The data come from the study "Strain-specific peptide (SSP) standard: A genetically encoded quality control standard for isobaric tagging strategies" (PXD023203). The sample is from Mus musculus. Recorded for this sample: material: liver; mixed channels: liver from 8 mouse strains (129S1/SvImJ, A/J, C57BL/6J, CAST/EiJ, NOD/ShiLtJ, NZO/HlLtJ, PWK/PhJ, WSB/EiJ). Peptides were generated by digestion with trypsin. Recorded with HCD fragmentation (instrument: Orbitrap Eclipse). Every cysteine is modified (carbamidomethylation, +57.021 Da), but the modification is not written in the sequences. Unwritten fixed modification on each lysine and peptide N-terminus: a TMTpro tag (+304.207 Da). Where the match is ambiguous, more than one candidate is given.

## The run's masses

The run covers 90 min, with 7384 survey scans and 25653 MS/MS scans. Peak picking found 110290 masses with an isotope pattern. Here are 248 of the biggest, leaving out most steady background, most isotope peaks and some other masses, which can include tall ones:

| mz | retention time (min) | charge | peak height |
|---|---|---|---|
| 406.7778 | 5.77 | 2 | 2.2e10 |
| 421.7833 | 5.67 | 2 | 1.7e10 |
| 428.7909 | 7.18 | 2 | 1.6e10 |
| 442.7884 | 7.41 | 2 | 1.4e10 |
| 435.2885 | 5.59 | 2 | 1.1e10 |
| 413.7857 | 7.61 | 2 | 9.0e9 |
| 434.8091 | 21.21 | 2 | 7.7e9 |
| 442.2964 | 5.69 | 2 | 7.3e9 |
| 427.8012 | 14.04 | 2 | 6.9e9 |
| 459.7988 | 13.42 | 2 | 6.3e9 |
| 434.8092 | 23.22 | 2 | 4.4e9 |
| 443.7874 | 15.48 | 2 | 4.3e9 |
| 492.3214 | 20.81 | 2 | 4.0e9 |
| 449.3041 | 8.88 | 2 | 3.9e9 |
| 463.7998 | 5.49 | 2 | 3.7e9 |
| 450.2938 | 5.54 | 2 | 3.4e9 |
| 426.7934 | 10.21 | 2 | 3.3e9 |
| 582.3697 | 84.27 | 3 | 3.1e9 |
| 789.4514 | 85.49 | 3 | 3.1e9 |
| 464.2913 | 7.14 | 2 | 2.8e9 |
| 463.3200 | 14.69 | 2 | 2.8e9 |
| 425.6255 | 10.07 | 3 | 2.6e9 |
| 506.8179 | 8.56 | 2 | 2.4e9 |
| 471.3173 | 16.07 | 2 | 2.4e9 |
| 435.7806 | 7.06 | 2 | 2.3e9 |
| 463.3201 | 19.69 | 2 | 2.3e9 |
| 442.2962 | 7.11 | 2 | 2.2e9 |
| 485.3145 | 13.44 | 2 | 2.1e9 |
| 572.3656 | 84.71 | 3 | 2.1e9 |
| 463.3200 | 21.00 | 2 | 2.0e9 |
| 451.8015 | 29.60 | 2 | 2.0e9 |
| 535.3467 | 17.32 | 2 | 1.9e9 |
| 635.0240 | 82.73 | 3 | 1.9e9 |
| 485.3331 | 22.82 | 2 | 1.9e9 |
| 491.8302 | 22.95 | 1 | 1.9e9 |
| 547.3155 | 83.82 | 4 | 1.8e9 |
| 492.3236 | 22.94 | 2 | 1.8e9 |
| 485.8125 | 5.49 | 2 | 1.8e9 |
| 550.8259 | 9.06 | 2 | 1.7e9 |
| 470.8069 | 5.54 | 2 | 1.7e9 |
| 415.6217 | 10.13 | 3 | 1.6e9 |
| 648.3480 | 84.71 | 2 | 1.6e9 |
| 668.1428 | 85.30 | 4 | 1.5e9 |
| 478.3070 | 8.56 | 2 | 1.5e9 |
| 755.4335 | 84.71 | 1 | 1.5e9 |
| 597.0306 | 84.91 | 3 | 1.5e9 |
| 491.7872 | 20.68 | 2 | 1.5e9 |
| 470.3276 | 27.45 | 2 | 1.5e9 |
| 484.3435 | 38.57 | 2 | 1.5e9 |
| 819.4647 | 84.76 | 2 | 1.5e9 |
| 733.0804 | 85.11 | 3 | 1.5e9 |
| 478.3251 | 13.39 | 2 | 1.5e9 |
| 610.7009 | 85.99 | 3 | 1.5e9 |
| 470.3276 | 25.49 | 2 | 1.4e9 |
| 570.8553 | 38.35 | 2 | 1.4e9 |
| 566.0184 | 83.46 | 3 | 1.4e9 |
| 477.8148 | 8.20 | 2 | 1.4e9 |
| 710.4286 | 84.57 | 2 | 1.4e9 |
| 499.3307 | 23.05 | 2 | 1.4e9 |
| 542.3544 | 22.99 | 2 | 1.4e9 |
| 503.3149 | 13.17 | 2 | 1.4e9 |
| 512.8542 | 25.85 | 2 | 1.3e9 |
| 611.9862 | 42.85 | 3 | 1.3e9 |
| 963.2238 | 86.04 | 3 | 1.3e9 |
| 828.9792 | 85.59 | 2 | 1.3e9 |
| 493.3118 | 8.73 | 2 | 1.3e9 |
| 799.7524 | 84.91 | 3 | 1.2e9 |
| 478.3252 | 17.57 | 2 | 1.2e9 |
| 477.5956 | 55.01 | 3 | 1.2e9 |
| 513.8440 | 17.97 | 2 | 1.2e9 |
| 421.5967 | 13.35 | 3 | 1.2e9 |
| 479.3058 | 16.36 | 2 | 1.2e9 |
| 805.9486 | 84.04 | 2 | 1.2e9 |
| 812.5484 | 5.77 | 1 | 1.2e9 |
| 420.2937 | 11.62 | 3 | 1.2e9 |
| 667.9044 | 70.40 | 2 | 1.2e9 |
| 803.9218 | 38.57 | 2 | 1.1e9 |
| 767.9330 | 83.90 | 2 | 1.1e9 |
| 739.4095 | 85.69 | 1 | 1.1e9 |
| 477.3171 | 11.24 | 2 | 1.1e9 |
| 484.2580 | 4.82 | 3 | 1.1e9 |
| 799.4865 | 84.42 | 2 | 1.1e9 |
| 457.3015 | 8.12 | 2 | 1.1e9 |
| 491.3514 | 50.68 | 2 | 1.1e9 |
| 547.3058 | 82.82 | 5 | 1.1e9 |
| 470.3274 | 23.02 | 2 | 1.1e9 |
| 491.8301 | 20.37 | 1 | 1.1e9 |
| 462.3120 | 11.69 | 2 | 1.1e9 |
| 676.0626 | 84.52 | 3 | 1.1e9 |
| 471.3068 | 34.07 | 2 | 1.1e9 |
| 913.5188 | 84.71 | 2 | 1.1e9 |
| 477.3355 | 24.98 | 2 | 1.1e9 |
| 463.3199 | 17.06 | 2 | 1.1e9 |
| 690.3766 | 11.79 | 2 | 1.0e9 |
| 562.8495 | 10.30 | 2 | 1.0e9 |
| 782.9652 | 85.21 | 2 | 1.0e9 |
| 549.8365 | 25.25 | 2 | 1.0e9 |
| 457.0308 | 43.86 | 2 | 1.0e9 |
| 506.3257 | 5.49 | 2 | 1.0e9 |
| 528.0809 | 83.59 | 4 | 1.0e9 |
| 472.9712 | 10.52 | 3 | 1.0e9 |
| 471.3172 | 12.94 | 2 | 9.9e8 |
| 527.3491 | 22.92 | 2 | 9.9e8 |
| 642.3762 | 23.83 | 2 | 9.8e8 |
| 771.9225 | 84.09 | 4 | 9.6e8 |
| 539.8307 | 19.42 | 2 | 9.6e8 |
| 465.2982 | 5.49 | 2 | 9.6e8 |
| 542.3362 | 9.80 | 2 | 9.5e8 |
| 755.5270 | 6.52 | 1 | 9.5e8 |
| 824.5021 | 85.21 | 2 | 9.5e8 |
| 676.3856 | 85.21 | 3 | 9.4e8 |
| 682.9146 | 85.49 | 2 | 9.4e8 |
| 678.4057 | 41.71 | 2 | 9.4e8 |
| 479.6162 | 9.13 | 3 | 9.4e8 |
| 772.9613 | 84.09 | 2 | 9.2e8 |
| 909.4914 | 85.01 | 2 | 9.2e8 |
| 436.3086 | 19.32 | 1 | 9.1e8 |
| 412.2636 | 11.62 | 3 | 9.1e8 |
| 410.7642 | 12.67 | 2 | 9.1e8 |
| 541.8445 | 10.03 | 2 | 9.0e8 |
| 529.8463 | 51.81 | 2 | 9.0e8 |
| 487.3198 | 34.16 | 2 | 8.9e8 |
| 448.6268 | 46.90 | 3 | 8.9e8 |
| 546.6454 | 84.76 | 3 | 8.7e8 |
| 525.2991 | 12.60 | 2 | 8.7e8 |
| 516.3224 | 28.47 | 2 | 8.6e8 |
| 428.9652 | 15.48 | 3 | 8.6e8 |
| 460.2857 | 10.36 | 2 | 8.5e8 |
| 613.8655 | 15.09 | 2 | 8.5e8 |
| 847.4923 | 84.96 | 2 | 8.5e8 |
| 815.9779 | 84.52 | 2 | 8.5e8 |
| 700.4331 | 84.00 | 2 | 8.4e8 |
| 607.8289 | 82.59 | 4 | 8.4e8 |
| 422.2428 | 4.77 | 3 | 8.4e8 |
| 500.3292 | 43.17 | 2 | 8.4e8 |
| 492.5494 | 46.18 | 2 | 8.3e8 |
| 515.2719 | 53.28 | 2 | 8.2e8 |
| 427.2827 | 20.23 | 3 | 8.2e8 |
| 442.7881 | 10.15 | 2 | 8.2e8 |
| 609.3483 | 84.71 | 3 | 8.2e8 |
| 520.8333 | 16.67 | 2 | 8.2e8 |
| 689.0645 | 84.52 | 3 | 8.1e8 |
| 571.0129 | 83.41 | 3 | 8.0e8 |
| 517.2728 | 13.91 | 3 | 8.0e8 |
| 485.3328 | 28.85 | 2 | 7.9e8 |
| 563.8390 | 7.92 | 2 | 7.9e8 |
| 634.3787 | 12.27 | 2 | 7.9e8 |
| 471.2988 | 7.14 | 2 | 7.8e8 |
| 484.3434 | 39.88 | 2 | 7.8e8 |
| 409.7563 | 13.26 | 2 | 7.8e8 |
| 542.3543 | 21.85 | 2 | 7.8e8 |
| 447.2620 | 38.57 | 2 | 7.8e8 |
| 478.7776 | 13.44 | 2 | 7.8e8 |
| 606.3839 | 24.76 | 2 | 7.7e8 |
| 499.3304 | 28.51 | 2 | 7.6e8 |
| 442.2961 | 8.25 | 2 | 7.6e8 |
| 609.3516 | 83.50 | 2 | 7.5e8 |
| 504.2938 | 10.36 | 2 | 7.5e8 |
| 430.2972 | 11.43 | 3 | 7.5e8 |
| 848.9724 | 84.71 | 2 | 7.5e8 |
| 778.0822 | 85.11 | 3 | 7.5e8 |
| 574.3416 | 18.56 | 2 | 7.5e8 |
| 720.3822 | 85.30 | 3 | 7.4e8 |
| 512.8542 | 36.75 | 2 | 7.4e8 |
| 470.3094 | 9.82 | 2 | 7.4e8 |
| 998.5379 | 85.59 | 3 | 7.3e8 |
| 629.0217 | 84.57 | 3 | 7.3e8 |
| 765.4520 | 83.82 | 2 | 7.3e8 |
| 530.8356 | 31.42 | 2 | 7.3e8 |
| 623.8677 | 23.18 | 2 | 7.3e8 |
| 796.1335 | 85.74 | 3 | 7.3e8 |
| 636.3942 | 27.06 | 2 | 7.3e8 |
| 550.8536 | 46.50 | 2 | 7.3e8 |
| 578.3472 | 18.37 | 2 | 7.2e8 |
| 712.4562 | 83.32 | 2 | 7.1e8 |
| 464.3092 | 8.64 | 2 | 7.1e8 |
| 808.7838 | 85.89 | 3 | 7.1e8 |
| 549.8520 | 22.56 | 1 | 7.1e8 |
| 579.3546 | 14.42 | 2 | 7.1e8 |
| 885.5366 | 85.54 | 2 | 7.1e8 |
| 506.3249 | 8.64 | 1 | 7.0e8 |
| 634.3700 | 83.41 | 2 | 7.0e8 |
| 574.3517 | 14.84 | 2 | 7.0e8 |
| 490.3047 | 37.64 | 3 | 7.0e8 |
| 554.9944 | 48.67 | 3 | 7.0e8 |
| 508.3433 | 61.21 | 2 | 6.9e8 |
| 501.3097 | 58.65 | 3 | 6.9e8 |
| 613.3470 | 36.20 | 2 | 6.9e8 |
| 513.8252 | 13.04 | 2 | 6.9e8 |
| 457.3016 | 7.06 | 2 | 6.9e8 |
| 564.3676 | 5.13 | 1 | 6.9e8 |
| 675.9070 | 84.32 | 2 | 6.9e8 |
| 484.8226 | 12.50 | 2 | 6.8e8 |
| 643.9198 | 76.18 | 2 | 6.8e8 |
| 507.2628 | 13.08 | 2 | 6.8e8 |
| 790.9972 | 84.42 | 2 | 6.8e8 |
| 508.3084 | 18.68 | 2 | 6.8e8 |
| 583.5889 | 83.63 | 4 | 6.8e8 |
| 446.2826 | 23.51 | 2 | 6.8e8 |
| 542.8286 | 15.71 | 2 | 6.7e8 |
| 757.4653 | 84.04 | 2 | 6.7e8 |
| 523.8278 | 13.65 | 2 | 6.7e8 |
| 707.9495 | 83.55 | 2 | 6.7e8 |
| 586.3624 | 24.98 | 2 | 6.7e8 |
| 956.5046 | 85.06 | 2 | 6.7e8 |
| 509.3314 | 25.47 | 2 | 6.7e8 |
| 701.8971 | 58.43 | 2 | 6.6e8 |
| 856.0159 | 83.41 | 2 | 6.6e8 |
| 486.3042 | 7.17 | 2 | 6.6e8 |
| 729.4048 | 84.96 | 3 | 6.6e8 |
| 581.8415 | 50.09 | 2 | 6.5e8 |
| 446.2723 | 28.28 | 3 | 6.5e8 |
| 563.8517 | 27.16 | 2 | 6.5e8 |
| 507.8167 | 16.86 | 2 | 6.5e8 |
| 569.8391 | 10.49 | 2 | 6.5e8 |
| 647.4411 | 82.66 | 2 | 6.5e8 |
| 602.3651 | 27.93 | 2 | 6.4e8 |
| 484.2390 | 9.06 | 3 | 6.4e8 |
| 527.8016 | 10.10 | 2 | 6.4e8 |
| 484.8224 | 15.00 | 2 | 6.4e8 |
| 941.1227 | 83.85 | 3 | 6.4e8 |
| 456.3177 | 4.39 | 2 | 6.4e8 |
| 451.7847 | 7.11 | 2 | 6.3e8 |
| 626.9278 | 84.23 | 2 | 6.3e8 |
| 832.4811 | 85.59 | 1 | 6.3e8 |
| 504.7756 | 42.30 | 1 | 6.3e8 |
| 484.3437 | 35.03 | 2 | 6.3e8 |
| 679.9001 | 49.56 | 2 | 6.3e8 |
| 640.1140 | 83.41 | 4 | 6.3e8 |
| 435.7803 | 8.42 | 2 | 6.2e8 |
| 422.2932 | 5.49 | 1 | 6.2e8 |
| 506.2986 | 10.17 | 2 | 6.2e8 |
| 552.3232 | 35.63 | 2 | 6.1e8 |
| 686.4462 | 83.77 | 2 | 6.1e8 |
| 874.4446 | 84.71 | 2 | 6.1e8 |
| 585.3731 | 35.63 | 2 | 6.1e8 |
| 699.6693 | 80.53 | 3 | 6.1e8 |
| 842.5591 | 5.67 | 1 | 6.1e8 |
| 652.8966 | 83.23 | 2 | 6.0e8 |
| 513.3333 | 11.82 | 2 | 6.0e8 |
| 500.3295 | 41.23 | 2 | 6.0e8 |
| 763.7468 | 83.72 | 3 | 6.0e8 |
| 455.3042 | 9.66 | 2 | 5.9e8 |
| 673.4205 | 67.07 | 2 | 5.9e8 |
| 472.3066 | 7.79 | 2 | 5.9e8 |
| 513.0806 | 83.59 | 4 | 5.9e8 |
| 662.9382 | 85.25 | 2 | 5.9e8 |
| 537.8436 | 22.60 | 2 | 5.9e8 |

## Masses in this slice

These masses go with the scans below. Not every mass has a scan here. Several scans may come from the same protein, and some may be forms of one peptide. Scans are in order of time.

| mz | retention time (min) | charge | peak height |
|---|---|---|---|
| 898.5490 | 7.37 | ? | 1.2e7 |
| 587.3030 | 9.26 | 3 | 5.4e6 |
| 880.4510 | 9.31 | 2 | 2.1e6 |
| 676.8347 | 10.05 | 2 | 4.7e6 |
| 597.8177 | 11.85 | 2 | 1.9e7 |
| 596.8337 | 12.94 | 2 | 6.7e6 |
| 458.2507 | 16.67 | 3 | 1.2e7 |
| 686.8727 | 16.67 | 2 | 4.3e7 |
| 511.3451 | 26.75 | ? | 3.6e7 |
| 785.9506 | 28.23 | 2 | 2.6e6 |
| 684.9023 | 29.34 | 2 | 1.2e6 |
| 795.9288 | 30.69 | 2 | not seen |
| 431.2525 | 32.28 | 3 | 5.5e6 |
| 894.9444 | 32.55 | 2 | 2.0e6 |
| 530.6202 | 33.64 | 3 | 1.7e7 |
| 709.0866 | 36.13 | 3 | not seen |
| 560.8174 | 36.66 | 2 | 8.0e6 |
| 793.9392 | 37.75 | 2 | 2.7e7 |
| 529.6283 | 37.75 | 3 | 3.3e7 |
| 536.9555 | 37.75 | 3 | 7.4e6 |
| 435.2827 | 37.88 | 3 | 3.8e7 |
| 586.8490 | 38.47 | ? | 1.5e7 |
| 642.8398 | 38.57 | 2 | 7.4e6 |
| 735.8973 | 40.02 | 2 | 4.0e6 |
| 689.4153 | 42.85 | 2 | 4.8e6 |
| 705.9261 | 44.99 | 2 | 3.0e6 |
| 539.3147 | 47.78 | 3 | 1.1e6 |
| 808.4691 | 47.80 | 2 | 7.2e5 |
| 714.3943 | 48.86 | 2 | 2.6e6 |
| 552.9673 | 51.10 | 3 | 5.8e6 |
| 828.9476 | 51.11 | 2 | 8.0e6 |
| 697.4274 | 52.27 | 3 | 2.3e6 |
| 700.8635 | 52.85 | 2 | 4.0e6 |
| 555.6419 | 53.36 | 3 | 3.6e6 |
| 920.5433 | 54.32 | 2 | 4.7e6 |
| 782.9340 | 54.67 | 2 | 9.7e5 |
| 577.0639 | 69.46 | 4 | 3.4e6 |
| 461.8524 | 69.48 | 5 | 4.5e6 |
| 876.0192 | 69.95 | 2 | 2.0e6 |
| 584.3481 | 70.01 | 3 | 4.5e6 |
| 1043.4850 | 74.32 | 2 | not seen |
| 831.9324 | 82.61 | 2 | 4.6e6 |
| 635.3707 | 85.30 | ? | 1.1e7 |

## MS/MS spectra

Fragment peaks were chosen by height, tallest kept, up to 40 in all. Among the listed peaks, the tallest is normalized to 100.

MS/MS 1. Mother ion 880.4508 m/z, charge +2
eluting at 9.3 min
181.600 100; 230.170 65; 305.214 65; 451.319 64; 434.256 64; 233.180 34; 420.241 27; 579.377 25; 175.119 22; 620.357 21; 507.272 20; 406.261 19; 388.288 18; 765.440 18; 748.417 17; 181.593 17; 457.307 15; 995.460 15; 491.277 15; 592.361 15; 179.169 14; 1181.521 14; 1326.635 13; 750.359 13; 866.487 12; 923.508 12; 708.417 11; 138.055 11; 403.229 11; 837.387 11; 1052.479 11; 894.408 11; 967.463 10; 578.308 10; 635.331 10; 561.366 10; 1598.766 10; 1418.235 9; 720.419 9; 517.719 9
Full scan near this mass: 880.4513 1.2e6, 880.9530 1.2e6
Assignments: [(451.319, "y1"), (579.377, "y2"), (708.417, "y3"), (765.440, "y4"), (866.487, "y5"), (923.508, "y6"), (1326.635, "y11"), (434.256, "b1"), (491.277, "b2"), (578.308, "b3"), (635.331, "b4"), (750.359, "b5"), (837.387, "b6"), (894.408, "b7"), (995.460, "b8"), (1052.479, "b9"), (1181.521, "b10"), (561.366, "y2-H2O"), (748.417, "y4-NH3"), (406.261, "a1"), (967.463, "a8"), (305.214, "whole tag")]
First choice: EGSGS(+27.99)SGTGEQK
Match probability: 85%
Alternatives: EGSGSS(+27.99)GTGEQK (prob. 5%)

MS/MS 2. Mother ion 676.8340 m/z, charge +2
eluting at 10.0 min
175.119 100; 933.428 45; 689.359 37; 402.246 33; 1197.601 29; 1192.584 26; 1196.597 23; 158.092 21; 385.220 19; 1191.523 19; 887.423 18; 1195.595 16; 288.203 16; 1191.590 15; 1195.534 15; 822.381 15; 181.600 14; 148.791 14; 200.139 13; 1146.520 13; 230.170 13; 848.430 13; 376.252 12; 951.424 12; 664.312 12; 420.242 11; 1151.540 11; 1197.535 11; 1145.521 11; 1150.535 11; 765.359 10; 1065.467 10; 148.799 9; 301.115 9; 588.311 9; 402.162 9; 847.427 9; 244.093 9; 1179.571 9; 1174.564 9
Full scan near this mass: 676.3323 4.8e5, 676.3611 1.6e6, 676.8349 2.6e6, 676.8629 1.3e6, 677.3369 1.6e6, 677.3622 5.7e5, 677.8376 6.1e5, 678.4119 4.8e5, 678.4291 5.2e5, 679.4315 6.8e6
Assignments: [(175.119, "y1"), (288.203, "y2"), (402.246, "y3"), (588.311, "y5"), (689.359, "y6"), (933.428, "y8"), (420.242, "b1"), (664.312, "b3"), (765.359, "b4"), (822.381, "b5"), (951.424, "b6"), (1065.467, "b7"), (158.092, "y1-NH3"), (385.220, "y3-NH3"), (244.093, "internal EN"), (301.115, "internal GEN"), (402.162, "internal TGEN")]
First choice: DS(+27.99)ETGENIR
Match probability: 90%

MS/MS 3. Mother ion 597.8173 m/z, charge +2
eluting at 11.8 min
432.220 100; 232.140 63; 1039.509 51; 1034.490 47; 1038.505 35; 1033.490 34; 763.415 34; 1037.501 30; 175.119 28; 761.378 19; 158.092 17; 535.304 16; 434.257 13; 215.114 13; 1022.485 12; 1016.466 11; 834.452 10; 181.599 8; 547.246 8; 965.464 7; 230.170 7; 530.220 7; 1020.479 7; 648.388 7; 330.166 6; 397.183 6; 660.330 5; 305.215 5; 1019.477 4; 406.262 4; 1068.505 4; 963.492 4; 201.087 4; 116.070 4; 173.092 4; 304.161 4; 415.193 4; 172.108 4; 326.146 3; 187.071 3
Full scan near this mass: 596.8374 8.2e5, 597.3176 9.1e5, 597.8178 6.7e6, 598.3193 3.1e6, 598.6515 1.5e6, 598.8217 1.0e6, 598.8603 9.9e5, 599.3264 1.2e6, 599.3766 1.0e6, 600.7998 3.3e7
Assignments: [(175.119, "y1"), (232.140, "y2"), (432.220, "y4"), (547.246, "y5"), (660.330, "y6"), (761.378, "y7"), (434.257, "b1"), (535.304, "b2"), (648.388, "b3"), (763.415, "b4"), (834.452, "b5"), (963.492, "b6"), (158.092, "y1-NH3"), (215.114, "y2-NH3"), (415.193, "y4-NH3"), (530.220, "y5-NH3"), (406.262, "a1"), (173.092, "internal AE-CO"), (187.071, "internal DA"), (201.087, "internal AE"), (330.166, "internal TID"), (305.215, "whole tag")]
First choice: ETIDAEGR
Match probability: 99%

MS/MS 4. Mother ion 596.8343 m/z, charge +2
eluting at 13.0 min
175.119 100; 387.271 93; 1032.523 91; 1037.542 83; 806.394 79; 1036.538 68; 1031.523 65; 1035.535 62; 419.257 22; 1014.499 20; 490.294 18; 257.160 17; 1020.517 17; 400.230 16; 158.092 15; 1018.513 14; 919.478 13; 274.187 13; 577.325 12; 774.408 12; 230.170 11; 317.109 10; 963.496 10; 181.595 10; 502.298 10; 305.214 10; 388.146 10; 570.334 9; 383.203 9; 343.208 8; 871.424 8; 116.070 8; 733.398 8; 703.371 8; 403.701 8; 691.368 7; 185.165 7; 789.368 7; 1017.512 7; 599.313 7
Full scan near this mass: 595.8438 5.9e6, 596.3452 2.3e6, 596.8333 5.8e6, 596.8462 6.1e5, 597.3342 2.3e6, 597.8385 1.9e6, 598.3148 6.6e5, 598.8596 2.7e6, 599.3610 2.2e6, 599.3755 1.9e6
Assignments: [(175.119, "y1"), (274.187, "y2"), (387.271, "y3"), (502.298, "y4"), (703.371, "y6"), (774.408, "y7"), (419.257, "b1"), (490.294, "b2"), (577.325, "b3"), (691.368, "b4"), (806.394, "b5"), (919.478, "b6"), (158.092, "y1-NH3"), (257.160, "y2-NH3"), (599.313, "y5-NH3"), (789.368, "b5-NH3"), (317.109, "internal SND"), (388.146, "internal ASND"), (305.214, "whole tag")]
First choice: NASNDIVR
Match probability: 99%

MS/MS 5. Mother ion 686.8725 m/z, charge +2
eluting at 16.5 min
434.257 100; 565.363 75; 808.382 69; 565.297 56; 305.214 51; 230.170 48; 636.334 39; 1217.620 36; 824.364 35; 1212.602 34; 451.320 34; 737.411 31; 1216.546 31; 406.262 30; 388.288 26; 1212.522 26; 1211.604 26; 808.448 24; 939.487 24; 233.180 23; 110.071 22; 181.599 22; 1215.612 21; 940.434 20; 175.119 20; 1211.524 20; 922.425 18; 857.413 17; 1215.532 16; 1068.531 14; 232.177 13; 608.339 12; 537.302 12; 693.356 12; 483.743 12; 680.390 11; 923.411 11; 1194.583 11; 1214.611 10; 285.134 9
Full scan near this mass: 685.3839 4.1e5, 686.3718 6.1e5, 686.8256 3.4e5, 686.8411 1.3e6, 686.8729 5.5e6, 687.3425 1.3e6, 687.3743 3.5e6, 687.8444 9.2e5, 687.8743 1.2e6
Assignments: [(451.320, "y1"), (565.363, "y2"), (680.390, "y3"), (737.411, "y4"), (808.448, "y5"), (939.487, "y6"), (434.257, "b1"), (565.297, "b2"), (636.334, "b3"), (693.356, "b4"), (808.382, "b5"), (922.425, "b6"), (406.262, "a1"), (537.302, "a2"), (608.339, "a3"), (305.214, "whole tag")]
First choice: EMAGDNK
Match probability: 99%

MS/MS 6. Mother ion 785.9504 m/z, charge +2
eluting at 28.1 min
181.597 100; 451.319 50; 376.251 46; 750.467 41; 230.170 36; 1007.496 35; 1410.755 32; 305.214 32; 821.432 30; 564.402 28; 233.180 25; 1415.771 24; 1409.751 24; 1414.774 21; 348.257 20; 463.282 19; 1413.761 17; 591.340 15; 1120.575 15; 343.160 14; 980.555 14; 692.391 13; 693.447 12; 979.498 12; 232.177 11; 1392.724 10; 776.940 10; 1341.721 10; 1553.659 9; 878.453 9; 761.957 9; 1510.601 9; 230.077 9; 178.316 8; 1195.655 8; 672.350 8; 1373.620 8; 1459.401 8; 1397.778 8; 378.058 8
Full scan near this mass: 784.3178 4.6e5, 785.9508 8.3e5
Assignments: [(451.319, "y1"), (564.402, "y2"), (693.447, "y3"), (750.467, "y4"), (980.555, "y6"), (1195.655, "y8"), (376.251, "b1"), (463.282, "b2"), (591.340, "b3"), (692.391, "b4"), (821.432, "b5"), (878.453, "b6"), (1007.496, "b7"), (1120.575, "b8"), (348.257, "a1"), (979.498, "a7"), (776.940, "parent-H2O 2+"), (305.214, "whole tag")]
First choice: ASQTEGELK
Match probability: 99%

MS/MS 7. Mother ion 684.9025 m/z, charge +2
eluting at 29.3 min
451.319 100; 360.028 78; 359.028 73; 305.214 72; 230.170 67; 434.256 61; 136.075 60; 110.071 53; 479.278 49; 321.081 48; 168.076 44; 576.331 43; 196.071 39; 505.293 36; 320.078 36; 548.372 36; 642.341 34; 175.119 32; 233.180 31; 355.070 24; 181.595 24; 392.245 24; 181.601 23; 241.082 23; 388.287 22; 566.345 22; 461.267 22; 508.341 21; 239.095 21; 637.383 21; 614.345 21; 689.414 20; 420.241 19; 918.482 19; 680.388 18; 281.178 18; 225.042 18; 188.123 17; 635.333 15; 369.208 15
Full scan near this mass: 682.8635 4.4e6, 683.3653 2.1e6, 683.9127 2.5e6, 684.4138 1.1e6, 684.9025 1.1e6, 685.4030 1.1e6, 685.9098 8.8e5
Assignments: [(451.319, "y1"), (566.345, "y2"), (680.388, "y3"), (434.256, "b1"), (505.293, "b2"), (576.331, "b3"), (689.414, "b4"), (918.482, "b6"), (305.214, "whole tag")]
First choice: EAALNDK
Match probability: 99%

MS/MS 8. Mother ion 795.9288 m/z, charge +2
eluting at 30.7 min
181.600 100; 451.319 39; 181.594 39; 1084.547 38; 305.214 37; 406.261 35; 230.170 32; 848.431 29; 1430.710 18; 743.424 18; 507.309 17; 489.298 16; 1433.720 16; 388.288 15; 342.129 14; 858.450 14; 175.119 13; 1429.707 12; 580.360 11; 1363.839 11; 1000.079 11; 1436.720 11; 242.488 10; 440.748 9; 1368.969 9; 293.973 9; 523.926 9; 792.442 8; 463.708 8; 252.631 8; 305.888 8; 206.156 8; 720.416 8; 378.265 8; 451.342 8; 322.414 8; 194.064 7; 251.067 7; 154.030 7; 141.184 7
Assignments: [(451.319, "y1"), (580.360, "y2"), (743.424, "y3"), (858.450, "y4"), (1084.547, "y6"), (406.261, "b1"), (507.309, "b2"), (848.431, "b5"), (489.298, "b2-H2O"), (378.265, "a1"), (342.129, "internal PED"), (305.214, "whole tag")]
First choice: TTPEDYEK
Match probability: 99%

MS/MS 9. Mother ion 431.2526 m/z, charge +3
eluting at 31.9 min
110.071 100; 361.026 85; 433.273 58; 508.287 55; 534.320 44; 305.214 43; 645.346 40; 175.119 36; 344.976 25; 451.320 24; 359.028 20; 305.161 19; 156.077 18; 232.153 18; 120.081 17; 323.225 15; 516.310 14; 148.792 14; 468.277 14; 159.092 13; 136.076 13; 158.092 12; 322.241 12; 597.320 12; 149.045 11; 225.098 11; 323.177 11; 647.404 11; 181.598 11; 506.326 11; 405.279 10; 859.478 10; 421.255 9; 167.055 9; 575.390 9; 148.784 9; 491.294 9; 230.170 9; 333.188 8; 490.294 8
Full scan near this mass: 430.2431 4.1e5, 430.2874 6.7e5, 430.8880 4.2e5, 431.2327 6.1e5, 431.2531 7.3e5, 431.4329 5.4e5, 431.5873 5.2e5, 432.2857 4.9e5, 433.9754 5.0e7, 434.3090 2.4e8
Assignments: [(175.119, "y1"), (421.255, "y3"), (508.287, "y4"), (645.346, "y5"), (323.177, "y5 2+"), (859.478, "y7"), (433.273, "b1"), (534.320, "b2"), (647.404, "b3"), (158.092, "y1-NH3"), (305.161, "y2-NH3"), (516.310, "b2-H2O"), (405.279, "a1"), (506.326, "a2"), (225.098, "internal HS"), (110.071, "imm H"), (120.081, "imm F"), (305.214, "whole tag")]
First choice: QTIHSVFR
Match probability: 99%

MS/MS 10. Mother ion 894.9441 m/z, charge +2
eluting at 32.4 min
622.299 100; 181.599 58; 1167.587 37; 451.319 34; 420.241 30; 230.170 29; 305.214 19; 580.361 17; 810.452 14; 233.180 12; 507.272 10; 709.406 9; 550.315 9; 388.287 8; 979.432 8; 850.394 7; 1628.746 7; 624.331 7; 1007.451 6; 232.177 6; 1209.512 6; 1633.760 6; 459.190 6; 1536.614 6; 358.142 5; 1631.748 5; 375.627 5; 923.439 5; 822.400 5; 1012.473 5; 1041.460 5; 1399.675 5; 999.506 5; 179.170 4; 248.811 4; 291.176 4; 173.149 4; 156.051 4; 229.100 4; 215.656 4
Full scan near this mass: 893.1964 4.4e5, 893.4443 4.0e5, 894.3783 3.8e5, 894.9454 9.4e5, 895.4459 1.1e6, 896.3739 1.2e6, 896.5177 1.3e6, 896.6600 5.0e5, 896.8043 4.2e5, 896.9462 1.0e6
Assignments: [(451.319, "y1"), (580.361, "y2"), (709.406, "y3"), (810.452, "y4"), (1167.587, "y7"), (420.241, "b1"), (507.272, "b2"), (622.299, "b3"), (850.394, "b5"), (979.432, "b6"), (822.400, "a5"), (229.100, "internal PM"), (358.142, "internal PME"), (459.190, "internal PMET"), (305.214, "whole tag")]
First choice: DSDPMETEEK
Match probability: 99%

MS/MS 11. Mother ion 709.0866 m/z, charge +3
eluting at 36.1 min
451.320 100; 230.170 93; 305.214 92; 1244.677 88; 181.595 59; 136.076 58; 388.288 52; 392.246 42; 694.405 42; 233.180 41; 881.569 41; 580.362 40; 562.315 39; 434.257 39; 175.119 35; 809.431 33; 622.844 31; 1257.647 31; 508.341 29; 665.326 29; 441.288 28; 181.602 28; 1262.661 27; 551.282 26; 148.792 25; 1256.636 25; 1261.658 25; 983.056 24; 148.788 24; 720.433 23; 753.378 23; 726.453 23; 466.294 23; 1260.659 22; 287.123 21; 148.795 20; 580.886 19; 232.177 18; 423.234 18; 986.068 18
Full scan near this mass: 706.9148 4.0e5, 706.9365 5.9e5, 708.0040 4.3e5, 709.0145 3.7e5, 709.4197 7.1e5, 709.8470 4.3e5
Assignments: [(451.320, "y1"), (580.362, "y2"), (694.405, "y3"), (809.431, "y4"), (1244.677, "y8"), (622.844, "y8 2+"), (392.246, "b1"), (881.569, "b3"), (441.288, "b3 2+"), (551.282, "internal PPLQN(+0.98)"), (665.326, "internal PPLQN(+0.98)N"), (305.214, "whole tag")]
First choice: SGKPPLQN(+0.98)NEK
Match probability: 95%

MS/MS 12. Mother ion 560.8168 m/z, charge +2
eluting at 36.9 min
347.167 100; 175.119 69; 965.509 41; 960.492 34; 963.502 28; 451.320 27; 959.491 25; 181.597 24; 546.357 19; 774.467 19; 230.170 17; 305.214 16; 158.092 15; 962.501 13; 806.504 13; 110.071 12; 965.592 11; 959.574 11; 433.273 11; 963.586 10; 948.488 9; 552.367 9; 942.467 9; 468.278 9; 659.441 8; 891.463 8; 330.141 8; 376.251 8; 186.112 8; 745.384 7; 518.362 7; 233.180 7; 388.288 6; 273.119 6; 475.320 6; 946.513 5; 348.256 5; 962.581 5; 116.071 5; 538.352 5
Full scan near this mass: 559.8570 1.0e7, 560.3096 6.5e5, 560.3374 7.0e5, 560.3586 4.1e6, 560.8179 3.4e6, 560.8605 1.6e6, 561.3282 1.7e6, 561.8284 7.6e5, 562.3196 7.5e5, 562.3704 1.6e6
Assignments: [(175.119, "y1"), (347.167, "y3"), (745.384, "y7"), (376.251, "b1"), (433.273, "b2"), (546.357, "b3"), (659.441, "b4"), (774.467, "b5"), (946.513, "b7"), (158.092, "y1-NH3"), (273.119, "y2-NH3"), (330.141, "y3-NH3"), (348.256, "a1"), (518.362, "a3"), (305.214, "whole tag")]
First choice: AGLLDGDR
Match probability: 99%

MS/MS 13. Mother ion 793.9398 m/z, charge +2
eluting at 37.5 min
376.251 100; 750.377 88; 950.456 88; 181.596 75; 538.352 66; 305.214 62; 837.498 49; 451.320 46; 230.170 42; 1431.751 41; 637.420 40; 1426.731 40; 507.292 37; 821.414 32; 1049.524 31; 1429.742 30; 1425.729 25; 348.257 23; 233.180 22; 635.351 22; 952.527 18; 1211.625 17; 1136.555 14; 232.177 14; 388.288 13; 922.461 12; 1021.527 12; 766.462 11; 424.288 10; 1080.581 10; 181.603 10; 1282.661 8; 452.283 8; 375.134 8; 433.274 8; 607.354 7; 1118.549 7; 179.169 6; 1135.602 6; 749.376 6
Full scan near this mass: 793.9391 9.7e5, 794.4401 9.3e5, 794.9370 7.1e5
Assignments: [(451.320, "y1"), (538.352, "y2"), (637.420, "y3"), (766.462, "y4"), (837.498, "y5"), (952.527, "y6"), (1080.581, "y7"), (1211.625, "y8"), (376.251, "b1"), (507.292, "b2"), (635.351, "b3"), (750.377, "b4"), (821.414, "b5"), (950.456, "b6"), (1049.524, "b7"), (1136.555, "b8"), (1118.549, "b8-H2O"), (348.257, "a1"), (607.354, "a3"), (922.461, "a6"), (1021.527, "a7"), (375.134, "internal MQD"), (305.214, "whole tag")]
First choice: AMQDAEVSK
Match probability: 99%

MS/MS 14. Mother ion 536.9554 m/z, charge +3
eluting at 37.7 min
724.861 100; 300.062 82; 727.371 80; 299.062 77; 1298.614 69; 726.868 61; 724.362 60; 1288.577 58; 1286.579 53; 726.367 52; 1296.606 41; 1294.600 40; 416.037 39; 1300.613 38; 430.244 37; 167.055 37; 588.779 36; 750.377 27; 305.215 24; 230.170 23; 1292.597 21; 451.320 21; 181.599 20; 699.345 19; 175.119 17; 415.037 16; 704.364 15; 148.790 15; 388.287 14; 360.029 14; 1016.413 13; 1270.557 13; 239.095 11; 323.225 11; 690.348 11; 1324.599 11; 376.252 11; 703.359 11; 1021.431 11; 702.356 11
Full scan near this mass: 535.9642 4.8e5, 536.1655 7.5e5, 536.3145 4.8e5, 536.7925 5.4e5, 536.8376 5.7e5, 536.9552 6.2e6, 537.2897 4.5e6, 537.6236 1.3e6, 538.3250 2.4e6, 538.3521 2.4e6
Assignments: none
First choice: no reliable match

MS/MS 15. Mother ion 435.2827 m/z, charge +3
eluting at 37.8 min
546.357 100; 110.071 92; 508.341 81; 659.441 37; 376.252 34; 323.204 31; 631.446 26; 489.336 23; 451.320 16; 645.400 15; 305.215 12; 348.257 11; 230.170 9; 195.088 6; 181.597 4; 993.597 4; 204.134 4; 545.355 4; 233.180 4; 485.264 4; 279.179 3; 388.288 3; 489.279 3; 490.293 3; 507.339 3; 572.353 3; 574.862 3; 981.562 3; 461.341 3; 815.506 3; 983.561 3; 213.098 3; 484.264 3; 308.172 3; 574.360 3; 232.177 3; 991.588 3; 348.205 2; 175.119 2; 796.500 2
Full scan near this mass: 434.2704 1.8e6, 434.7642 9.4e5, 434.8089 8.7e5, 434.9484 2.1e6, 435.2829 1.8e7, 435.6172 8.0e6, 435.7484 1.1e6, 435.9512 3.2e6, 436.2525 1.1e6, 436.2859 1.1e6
Assignments: [(451.320, "y1"), (508.341, "y2"), (645.400, "y3"), (323.204, "y3 2+"), (815.506, "y5"), (376.252, "b1"), (489.336, "b2"), (546.357, "b3"), (659.441, "b4"), (796.500, "b5"), (348.257, "a1"), (461.341, "a2"), (631.446, "a4"), (195.088, "internal HG"), (308.172, "internal GLH"), (110.071, "imm H"), (305.215, "whole tag")]
First choice: ALGLHGK
Match probability: 99%

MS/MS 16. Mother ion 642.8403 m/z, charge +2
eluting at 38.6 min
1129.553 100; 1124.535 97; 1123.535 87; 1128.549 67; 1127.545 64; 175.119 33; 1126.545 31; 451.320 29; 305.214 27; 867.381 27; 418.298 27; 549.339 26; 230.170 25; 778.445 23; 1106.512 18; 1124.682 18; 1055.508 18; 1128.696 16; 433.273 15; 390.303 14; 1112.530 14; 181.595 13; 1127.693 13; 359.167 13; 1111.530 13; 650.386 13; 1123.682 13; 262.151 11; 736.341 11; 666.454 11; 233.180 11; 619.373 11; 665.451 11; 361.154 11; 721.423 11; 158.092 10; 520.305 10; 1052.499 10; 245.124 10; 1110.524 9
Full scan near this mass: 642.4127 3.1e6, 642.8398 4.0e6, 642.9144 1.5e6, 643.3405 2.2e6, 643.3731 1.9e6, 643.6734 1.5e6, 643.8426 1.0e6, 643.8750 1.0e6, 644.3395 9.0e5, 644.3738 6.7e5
Assignments: [(175.119, "y1"), (262.151, "y2"), (736.341, "y6"), (867.381, "y7"), (418.298, "b1"), (549.339, "b2"), (650.386, "b3"), (778.445, "b4"), (158.092, "y1-NH3"), (245.124, "y2-NH3"), (359.167, "y3-NH3"), (390.303, "a1"), (361.154, "internal MTQ"), (305.214, "whole tag")]
First choice: LMTQMNSR
Match probability: 99%

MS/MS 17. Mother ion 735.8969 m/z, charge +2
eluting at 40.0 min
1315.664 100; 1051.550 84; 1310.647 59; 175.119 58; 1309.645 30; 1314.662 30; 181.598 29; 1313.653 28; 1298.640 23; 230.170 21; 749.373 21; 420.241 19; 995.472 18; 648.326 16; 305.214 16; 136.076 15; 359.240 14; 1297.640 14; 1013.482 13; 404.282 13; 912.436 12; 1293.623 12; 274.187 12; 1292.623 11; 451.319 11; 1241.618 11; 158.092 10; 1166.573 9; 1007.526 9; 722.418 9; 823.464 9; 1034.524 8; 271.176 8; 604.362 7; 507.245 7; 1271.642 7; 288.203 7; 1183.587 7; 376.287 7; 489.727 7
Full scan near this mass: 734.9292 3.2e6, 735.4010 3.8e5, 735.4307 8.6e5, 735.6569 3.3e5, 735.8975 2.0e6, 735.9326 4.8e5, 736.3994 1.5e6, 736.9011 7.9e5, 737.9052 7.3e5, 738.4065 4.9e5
Assignments: [(175.119, "y1"), (288.203, "y2"), (359.240, "y3"), (722.418, "y6"), (823.464, "y7"), (1051.550, "y9"), (420.241, "b1"), (648.326, "b3"), (749.373, "b4"), (912.436, "b5"), (1013.482, "b6"), (1183.587, "b8"), (158.092, "y1-NH3"), (271.176, "y2-NH3"), (1034.524, "y9-NH3"), (995.472, "b6-H2O"), (136.076, "imm Y"), (305.214, "whole tag")]
First choice: DNNTYTVALR
Match probability: 99%

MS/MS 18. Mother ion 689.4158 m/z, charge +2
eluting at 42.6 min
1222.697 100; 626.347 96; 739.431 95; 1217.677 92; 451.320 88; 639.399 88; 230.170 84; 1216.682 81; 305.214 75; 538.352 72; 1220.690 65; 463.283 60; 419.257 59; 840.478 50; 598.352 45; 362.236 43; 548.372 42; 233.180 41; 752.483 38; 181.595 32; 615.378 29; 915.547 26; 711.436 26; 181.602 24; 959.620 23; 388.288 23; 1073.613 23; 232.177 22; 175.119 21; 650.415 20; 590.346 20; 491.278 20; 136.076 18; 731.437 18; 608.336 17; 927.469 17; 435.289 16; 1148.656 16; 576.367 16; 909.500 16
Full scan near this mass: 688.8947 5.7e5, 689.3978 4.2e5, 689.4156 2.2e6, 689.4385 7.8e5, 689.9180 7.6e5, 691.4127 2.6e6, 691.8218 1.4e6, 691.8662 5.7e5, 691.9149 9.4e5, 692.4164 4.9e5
Assignments: [(451.320, "y1"), (538.352, "y2"), (639.399, "y3"), (752.483, "y4"), (915.547, "y5"), (362.236, "b1"), (463.283, "b2"), (626.347, "b3"), (739.431, "b4"), (840.478, "b5"), (608.336, "b3-H2O"), (909.500, "b6-H2O"), (435.289, "a2"), (598.352, "a3"), (711.436, "a4"), (136.076, "imm Y"), (305.214, "whole tag")]
First choice: GTYLTSK
Match probability: 99%

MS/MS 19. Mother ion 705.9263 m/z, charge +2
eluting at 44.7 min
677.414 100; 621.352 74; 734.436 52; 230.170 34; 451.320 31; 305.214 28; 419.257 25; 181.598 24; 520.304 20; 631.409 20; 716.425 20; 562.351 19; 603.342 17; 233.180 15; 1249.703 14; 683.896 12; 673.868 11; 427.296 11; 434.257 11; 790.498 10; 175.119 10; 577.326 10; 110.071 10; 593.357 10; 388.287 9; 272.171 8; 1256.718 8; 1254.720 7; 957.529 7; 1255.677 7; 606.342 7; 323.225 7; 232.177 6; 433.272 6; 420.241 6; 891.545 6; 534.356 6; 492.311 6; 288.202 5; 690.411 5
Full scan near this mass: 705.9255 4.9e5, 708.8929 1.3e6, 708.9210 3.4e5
Assignments: [(451.320, "y1"), (677.414, "y3"), (790.498, "y4"), (891.545, "y5"), (419.257, "b1"), (520.304, "b2"), (621.352, "b3"), (734.436, "b4"), (562.351, "y2-H2O"), (603.342, "b3-H2O"), (716.425, "b4-H2O"), (492.311, "a2"), (593.357, "a3"), (305.214, "whole tag")]
First choice: NTTIPT(+27.99)K
Match probability: 85%

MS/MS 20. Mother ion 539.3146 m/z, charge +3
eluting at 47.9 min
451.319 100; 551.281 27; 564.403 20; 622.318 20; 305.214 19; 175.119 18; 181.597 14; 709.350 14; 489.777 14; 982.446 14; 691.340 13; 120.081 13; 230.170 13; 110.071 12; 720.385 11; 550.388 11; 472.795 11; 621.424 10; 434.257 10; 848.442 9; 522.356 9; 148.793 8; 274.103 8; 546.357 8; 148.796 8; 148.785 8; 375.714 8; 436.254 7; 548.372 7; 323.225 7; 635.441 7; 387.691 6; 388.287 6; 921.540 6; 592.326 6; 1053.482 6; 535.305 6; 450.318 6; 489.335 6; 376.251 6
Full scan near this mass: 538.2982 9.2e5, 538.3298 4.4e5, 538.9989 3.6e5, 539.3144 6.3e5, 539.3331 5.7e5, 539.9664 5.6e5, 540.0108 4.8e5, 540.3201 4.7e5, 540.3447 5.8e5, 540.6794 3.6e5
Assignments: [(451.319, "y1"), (550.388, "y2"), (621.424, "y3"), (434.257, "b1"), (535.305, "b2"), (592.326, "b3"), (720.385, "b4"), (848.442, "b5"), (120.081, "imm F"), (305.214, "whole tag")]
First choice: ETGQQFAVK
Match probability: 99%

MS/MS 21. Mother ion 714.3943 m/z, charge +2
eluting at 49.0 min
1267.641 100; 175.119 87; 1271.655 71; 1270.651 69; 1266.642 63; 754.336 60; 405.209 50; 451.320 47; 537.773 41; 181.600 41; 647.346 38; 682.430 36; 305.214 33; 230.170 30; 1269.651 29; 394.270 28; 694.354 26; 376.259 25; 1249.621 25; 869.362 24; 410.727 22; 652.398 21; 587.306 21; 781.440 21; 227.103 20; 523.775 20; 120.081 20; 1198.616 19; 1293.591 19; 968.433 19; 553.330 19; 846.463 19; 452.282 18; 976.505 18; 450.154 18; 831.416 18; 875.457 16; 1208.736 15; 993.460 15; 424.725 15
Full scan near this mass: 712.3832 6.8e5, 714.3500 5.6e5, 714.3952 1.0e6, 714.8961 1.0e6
Assignments: [(175.119, "y1"), (647.346, "y6"), (875.457, "y8"), (976.505, "y9"), (452.282, "b1"), (553.330, "b2"), (652.398, "b3"), (781.440, "b4"), (120.081, "imm F"), (305.214, "whole tag")]
First choice: FTVENGSTIR
Match probability: 99%

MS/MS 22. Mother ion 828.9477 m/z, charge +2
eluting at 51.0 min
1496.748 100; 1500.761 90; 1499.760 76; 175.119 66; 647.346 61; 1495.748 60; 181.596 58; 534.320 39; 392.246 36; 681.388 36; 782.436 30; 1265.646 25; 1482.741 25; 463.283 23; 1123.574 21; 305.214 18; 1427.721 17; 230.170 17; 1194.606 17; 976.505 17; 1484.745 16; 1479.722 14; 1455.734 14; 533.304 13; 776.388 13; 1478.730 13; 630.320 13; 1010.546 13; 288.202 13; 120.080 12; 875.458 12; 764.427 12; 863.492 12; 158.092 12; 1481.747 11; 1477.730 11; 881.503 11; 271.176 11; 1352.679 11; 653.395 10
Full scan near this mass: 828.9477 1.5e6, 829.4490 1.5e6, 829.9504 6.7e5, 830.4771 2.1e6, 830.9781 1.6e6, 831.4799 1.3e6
Against scan 21, this peptide measures about 229.11 Da heavier. The peaks in common include that scan's y1, y6, y8 and y9. Moved by the same mass: scan 21's b1 to 681.388 (b4 here), b2 to 782.436 (b5 here), b3 to 881.503 (b6 here), b4 to 1010.546 (b7 here).
Assignments: [(175.119, "y1"), (288.202, "y2"), (533.304, "y5"), (647.346, "y6"), (776.388, "y7"), (875.458, "y8"), (976.505, "y9"), (1123.574, "y10"), (1194.606, "y11"), (1265.646, "y12"), (392.246, "b1"), (463.283, "b2"), (534.320, "b3"), (681.388, "b4"), (782.436, "b5"), (881.503, "b6"), (1010.546, "b7"), (158.092, "y1-NH3"), (271.176, "y2-NH3"), (630.320, "y6-NH3"), (764.427, "b5-H2O"), (863.492, "b6-H2O"), (653.395, "a4"), (120.080, "imm F"), (305.214, "whole tag")]
First choice: SAAFTVENGSTIR
Match probability: 99%

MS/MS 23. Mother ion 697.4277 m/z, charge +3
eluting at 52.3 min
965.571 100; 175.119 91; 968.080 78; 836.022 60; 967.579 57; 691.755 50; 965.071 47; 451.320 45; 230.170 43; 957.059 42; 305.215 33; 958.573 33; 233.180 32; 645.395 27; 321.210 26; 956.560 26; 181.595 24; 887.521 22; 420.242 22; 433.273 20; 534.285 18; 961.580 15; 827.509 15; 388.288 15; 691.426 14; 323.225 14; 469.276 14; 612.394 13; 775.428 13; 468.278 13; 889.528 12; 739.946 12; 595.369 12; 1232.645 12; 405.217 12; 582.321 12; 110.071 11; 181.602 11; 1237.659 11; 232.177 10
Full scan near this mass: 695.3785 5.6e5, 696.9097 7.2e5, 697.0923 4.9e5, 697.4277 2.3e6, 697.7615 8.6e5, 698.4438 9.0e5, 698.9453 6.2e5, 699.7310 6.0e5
Assignments: [(175.119, "y1"), (612.394, "y5"), (836.022, "y12 2+"), (420.242, "b1"), (534.285, "b2"), (775.428, "b4"), (739.946, "b8 2+"), (595.369, "y5-NH3"), (827.509, "y12-NH3 2+"), (691.426, "parent-H2O 3+"), (691.755, "parent-NH3 3+"), (305.215, "whole tag")]
First choice: DNIQGITKPAIRR
Match probability: 90%

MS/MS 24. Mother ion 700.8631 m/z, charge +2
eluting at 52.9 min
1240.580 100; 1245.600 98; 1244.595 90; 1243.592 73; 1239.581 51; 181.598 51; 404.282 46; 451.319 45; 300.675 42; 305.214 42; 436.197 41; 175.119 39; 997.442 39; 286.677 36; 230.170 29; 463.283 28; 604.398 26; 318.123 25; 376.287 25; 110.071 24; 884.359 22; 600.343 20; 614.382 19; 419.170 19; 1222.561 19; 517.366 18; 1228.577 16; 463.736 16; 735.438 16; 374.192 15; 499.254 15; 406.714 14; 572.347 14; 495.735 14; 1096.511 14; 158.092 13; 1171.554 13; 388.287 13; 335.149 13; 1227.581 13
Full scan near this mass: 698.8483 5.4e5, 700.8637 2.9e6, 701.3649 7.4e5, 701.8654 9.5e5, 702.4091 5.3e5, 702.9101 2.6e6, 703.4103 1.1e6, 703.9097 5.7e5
Assignments: [(175.119, "y1"), (335.149, "y2"), (436.197, "y3"), (884.359, "y7"), (997.442, "y8"), (404.282, "b1"), (517.366, "b2"), (604.398, "b3"), (735.438, "b4"), (158.092, "y1-NH3"), (318.123, "y2-NH3"), (419.170, "y3-NH3"), (376.287, "a1"), (305.214, "whole tag")]
First choice: VLSMTETCR
Match probability: 99%

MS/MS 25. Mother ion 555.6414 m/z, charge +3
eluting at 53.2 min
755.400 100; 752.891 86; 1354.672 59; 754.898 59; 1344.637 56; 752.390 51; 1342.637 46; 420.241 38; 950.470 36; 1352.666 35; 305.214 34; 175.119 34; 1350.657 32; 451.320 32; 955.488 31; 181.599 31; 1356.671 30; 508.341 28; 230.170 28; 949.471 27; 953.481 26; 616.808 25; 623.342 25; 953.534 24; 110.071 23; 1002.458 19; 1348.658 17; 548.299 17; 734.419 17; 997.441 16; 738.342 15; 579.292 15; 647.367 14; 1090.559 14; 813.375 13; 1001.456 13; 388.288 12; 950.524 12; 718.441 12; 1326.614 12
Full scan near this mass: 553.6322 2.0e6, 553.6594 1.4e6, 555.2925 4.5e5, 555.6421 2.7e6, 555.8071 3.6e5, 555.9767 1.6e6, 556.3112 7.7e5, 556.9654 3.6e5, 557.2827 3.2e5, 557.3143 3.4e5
Assignments: [(451.320, "y1"), (508.341, "y2"), (623.342, "y8 2+"), (420.241, "b1"), (548.299, "b2"), (647.367, "b3"), (305.214, "whole tag")]
First choice: DQVIYPDGK with a sodium ion in place of a proton (+21.982 Da); the site is not settled
Match probability: 40%

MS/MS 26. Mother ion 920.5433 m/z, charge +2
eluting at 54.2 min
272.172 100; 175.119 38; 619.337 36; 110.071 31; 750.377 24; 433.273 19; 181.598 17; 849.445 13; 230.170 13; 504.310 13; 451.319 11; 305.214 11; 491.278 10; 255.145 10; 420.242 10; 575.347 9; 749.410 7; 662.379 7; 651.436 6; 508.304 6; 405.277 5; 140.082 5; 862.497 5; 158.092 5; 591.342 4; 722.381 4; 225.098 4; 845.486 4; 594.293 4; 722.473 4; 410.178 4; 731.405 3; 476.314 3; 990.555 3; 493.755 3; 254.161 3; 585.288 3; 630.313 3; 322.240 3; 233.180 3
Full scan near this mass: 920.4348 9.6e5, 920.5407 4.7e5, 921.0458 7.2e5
Assignments: [(451.319, "y1"), (651.436, "y3"), (722.473, "y4"), (433.273, "b1"), (504.310, "b2"), (575.347, "b3"), (662.379, "b4"), (749.410, "b5"), (862.497, "b6"), (990.555, "b7"), (731.405, "b5-H2O"), (405.277, "a1"), (476.314, "a2"), (305.214, "whole tag")]
First choice: QAASSLQQASLK
Match probability: 99%

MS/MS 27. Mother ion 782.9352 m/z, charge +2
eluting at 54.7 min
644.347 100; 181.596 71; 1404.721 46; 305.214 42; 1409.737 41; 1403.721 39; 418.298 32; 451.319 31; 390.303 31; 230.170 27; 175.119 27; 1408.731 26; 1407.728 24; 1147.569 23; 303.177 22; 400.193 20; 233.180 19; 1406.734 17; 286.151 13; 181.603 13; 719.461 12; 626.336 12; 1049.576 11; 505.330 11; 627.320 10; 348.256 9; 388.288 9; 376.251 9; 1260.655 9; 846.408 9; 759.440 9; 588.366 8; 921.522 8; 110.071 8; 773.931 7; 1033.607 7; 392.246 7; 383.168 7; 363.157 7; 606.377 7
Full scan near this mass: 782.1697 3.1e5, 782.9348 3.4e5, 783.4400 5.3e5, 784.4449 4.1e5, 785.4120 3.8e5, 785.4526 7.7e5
Assignments: [(175.119, "y1"), (303.177, "y2"), (644.347, "y5"), (846.408, "y7"), (1147.569, "y10"), (418.298, "b1"), (505.330, "b2"), (606.377, "b3"), (719.461, "b4"), (921.522, "b6"), (1049.576, "b7"), (286.151, "y2-NH3"), (400.193, "y3-NH3"), (627.320, "y5-NH3"), (588.366, "b3-H2O"), (390.303, "a1"), (773.931, "parent-H2O 2+"), (305.214, "whole tag")]
First choice: LSTLSDQVNQR
Match probability: 99%

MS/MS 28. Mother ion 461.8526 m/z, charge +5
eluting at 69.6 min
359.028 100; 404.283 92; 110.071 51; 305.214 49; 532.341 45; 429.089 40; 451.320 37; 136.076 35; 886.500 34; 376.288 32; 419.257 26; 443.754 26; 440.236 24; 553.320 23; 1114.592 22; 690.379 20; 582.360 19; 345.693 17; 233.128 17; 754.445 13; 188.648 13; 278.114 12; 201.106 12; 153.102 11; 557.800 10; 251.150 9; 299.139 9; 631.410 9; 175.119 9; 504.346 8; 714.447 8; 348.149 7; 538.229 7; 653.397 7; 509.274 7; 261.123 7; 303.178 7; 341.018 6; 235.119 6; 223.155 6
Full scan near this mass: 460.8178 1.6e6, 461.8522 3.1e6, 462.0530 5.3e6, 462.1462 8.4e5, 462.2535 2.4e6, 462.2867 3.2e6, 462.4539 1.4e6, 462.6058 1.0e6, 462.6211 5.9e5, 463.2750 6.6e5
Assignments: [(175.119, "y1"), (303.178, "y2"), (440.236, "y3"), (553.320, "y4"), (690.379, "y5"), (345.693, "y5 2+"), (886.500, "y7"), (443.754, "y7 2+"), (509.274, "y8 2+"), (1114.592, "y9"), (557.800, "y9 2+"), (404.283, "b1"), (376.288, "a1"), (223.155, "internal IH-CO"), (233.128, "internal PY-CO"), (235.119, "internal HP"), (251.150, "internal IH"), (261.123, "internal PY"), (278.114, "internal YN"), (538.229, "internal PYYN"), (110.071, "imm H"), (136.076, "imm Y"), (305.214, "whole tag")]
First choice: VPYYNIHPMPVHLHQR
Match probability: 99%

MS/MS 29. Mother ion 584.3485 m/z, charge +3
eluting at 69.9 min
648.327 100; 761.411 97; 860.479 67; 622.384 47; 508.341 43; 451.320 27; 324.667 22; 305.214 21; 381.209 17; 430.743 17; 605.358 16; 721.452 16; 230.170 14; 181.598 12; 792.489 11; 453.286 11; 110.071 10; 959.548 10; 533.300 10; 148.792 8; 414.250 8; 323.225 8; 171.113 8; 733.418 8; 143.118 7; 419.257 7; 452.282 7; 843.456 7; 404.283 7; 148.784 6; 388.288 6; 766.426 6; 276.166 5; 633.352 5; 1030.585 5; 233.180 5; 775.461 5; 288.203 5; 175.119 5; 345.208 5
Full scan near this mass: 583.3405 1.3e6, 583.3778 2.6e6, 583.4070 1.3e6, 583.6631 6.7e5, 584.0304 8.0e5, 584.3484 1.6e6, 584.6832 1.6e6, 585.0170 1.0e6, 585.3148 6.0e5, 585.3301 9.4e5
Assignments: [(451.320, "y1"), (508.341, "y2"), (622.384, "y3"), (721.452, "y4"), (792.489, "y5"), (419.257, "b1"), (533.300, "b2"), (648.327, "b3"), (761.411, "b4"), (860.479, "b5"), (959.548, "b6"), (1030.585, "b7"), (605.358, "y3-NH3"), (775.461, "y5-NH3"), (843.456, "b5-NH3"), (733.418, "a4"), (143.118, "internal VA-CO"), (171.113, "internal VA"), (305.214, "whole tag")]
First choice: NNDLVVAVNGK
Match probability: 99%

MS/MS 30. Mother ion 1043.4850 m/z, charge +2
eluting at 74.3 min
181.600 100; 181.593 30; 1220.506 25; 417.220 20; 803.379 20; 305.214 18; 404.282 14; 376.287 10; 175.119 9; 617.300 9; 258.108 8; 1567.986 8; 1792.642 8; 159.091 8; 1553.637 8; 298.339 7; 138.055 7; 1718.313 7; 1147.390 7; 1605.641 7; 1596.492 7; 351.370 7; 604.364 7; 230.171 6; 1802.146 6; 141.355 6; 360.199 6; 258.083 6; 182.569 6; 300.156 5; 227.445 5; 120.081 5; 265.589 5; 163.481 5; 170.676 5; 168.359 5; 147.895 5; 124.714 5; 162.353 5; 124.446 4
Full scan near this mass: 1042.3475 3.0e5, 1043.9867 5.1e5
Assignments: [(175.119, "y1"), (360.199, "y3"), (417.220, "y4"), (617.300, "y6"), (803.379, "y7"), (1220.506, "y10"), (1553.637, "y13"), (404.282, "b1"), (604.364, "b3"), (376.287, "a1"), (258.108, "internal AEG"), (120.081, "imm F"), (159.091, "imm W"), (305.214, "whole tag")]
First choice: VEAFDCQEWAEGQGR
Match probability: 99%

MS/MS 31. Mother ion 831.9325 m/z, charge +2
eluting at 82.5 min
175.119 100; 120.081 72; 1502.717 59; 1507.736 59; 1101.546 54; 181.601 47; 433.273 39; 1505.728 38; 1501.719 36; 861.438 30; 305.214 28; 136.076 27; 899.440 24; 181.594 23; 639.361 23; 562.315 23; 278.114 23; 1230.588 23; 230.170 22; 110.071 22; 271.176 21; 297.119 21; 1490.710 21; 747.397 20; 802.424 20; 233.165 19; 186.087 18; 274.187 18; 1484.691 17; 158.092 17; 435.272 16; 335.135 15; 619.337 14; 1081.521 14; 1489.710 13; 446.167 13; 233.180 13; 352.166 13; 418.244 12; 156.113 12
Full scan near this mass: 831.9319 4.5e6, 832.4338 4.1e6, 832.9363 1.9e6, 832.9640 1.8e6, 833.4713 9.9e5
Assignments: [(175.119, "y1"), (435.272, "y3"), (639.361, "y5"), (802.424, "y6"), (1101.546, "y9"), (1230.588, "y10"), (433.273, "b1"), (562.315, "b2"), (619.337, "b3"), (747.397, "b4"), (861.438, "b5"), (1081.521, "b7"), (158.092, "y1-NH3"), (271.176, "y2-NH3"), (418.244, "y3-NH3"), (899.440, "y7-NH3"), (186.087, "internal GQ"), (278.114, "internal NY"), (335.135, "internal NYG"), (352.166, "internal GFF"), (120.081, "imm F"), (136.076, "imm Y"), (305.214, "whole tag")]
First choice: QEGQNYGFFLR
Match probability: 99%

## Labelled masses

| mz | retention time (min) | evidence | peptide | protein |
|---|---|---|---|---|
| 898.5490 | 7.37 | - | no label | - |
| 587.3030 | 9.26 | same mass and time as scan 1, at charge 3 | EGSGS(+27.99)SGTGEQK (site uncertain) | Hspa9 |
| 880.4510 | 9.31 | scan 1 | EGSGS(+27.99)SGTGEQK (site uncertain) | Hspa9 |
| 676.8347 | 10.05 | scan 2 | DS(+27.99)ETGENIR | Hspa9 |
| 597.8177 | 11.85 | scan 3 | ETIDAEGR | H6pd |
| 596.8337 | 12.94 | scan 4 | NASNDIVR | Psmd1 |
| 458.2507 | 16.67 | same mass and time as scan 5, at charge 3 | EMAGDNK | Hspa9 |
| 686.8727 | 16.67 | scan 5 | EMAGDNK | Hspa9 |
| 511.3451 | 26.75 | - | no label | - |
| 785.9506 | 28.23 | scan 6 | ASQTEGELK | Bola3 |
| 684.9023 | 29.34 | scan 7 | EAALNDK | Pdzk1 |
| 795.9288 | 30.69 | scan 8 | TTPEDYEK | Nmral1 |
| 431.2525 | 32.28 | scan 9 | QTIHSVFR | Abcd3 |
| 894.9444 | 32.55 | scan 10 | DSDPMETEEK | Psmd1 |
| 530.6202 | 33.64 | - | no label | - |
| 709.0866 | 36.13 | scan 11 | SGKPPLQN(+0.98)NEK | Abcd3 |
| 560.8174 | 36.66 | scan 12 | AGLLDGDR | Pdzk1 |
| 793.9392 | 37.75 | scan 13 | AMQDAEVSK | Hspa9 |
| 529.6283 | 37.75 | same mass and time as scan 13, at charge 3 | AMQDAEVSK | Hspa9 |
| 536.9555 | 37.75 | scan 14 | no label | - |
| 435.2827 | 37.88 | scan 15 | ALGLHGK | Abcd3 |
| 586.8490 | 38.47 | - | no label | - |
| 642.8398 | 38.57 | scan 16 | LMTQMNSR | Hsdl2 |
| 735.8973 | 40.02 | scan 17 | DNNTYTVALR | Acot12 |
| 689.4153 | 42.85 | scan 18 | GTYLTSK | Hsdl2 |
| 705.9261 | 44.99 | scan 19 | NTTIPT(+27.99)K | Hspa9 (or a close relative) |
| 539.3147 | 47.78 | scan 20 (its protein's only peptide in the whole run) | ETGQQFAVK | Cask (rests on one peptide) |
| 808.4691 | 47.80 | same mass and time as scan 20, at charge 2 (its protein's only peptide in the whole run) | ETGQQFAVK | Cask (rests on one peptide) |
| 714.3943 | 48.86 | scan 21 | FTVENGSTIR | Aadat |
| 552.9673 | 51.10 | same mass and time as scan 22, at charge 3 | SAAFTVENGSTIR | Aadat |
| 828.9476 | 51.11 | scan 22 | SAAFTVENGSTIR | Aadat |
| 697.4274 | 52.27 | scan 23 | DNIQGITKPAIRR | H4c1 |
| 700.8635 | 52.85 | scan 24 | VLSMTETCR | Psmd1 |
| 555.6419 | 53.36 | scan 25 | DQVIYPDGK with a sodium ion in place of a proton (+21.982 Da) (unlocalised) (only a guess) | Abcd3, if the peptide is right |
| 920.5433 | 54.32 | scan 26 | QAASSLQQASLK | Hspa9 |
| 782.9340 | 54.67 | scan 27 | LSTLSDQVNQR | Myo18a |
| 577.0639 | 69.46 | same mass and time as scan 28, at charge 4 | VPYYNIHPMPVHLHQR | H6pd |
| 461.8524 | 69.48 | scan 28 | VPYYNIHPMPVHLHQR | H6pd |
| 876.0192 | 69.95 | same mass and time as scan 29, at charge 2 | NNDLVVAVNGK | Pdzk1 |
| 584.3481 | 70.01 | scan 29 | NNDLVVAVNGK | Pdzk1 |
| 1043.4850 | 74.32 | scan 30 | VEAFDCQEWAEGQGR | Acot12 |
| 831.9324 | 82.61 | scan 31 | QEGQNYGFFLR | Pdzk1 |
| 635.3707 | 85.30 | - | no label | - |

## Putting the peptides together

- Scans 1, 2, 5, 13, 19 and 26: 6 peptides of Stress-70 protein, mitochondrial (Hspa9, P38647). These scans cover residues 369-377, 461-467, 492-498, 626-646 and 660-671 of its 679 residues. 1 of the peptides could also come from a close relative.
- Scans 3 and 28: 2 peptides of GDH/6PGL endoplasmic bifunctional protein (H6pd, Q8CFX1). These scans cover residues 240-247 and 644-659 of its 789 residues.
- Scans 4, 10 and 24: 3 peptides of 26S proteasome non-ATPase regulatory subunit 1 (Psmd1, Q3TXS7). These scans cover residues 293-302, 467-474 and 891-899 of its 953 residues.
- Scans 7, 12, 29 and 31: 4 peptides of Na(+)/H(+) exchange regulatory cofactor NHE-RF3 (Pdzk1, Q9JIL4). These scans cover residues 15-25, 47-54, 111-117 and 284-294 of its 519 residues.
- Scans 9, 11 and 15: 3 peptides of ATP-binding cassette sub-family D member 3 (Abcd3, P55096). These scans cover residues 32-38, 40-50 and 290-297 of its 659 residues. Scan 25 may belong here too.
- Scans 16 and 18: 2 peptides of Hydroxysteroid dehydrogenase-like protein 2 (Hsdl2, Q2TPA8). These scans cover residues 128-134 and 482-489 of its 490 residues.
- Scans 17 and 30: 2 peptides of Acetyl-coenzyme A thioesterase (Acot12, Q9DBK0). These scans cover residues 266-280 and 464-473 of its 556 residues.
- Scans 21 and 22: 2 peptides of Kynurenine/alpha-aminoadipate aminotransferase, mitochondrial (Aadat, Q9WVM8). These scans cover residues 50-62 of its 425 residues.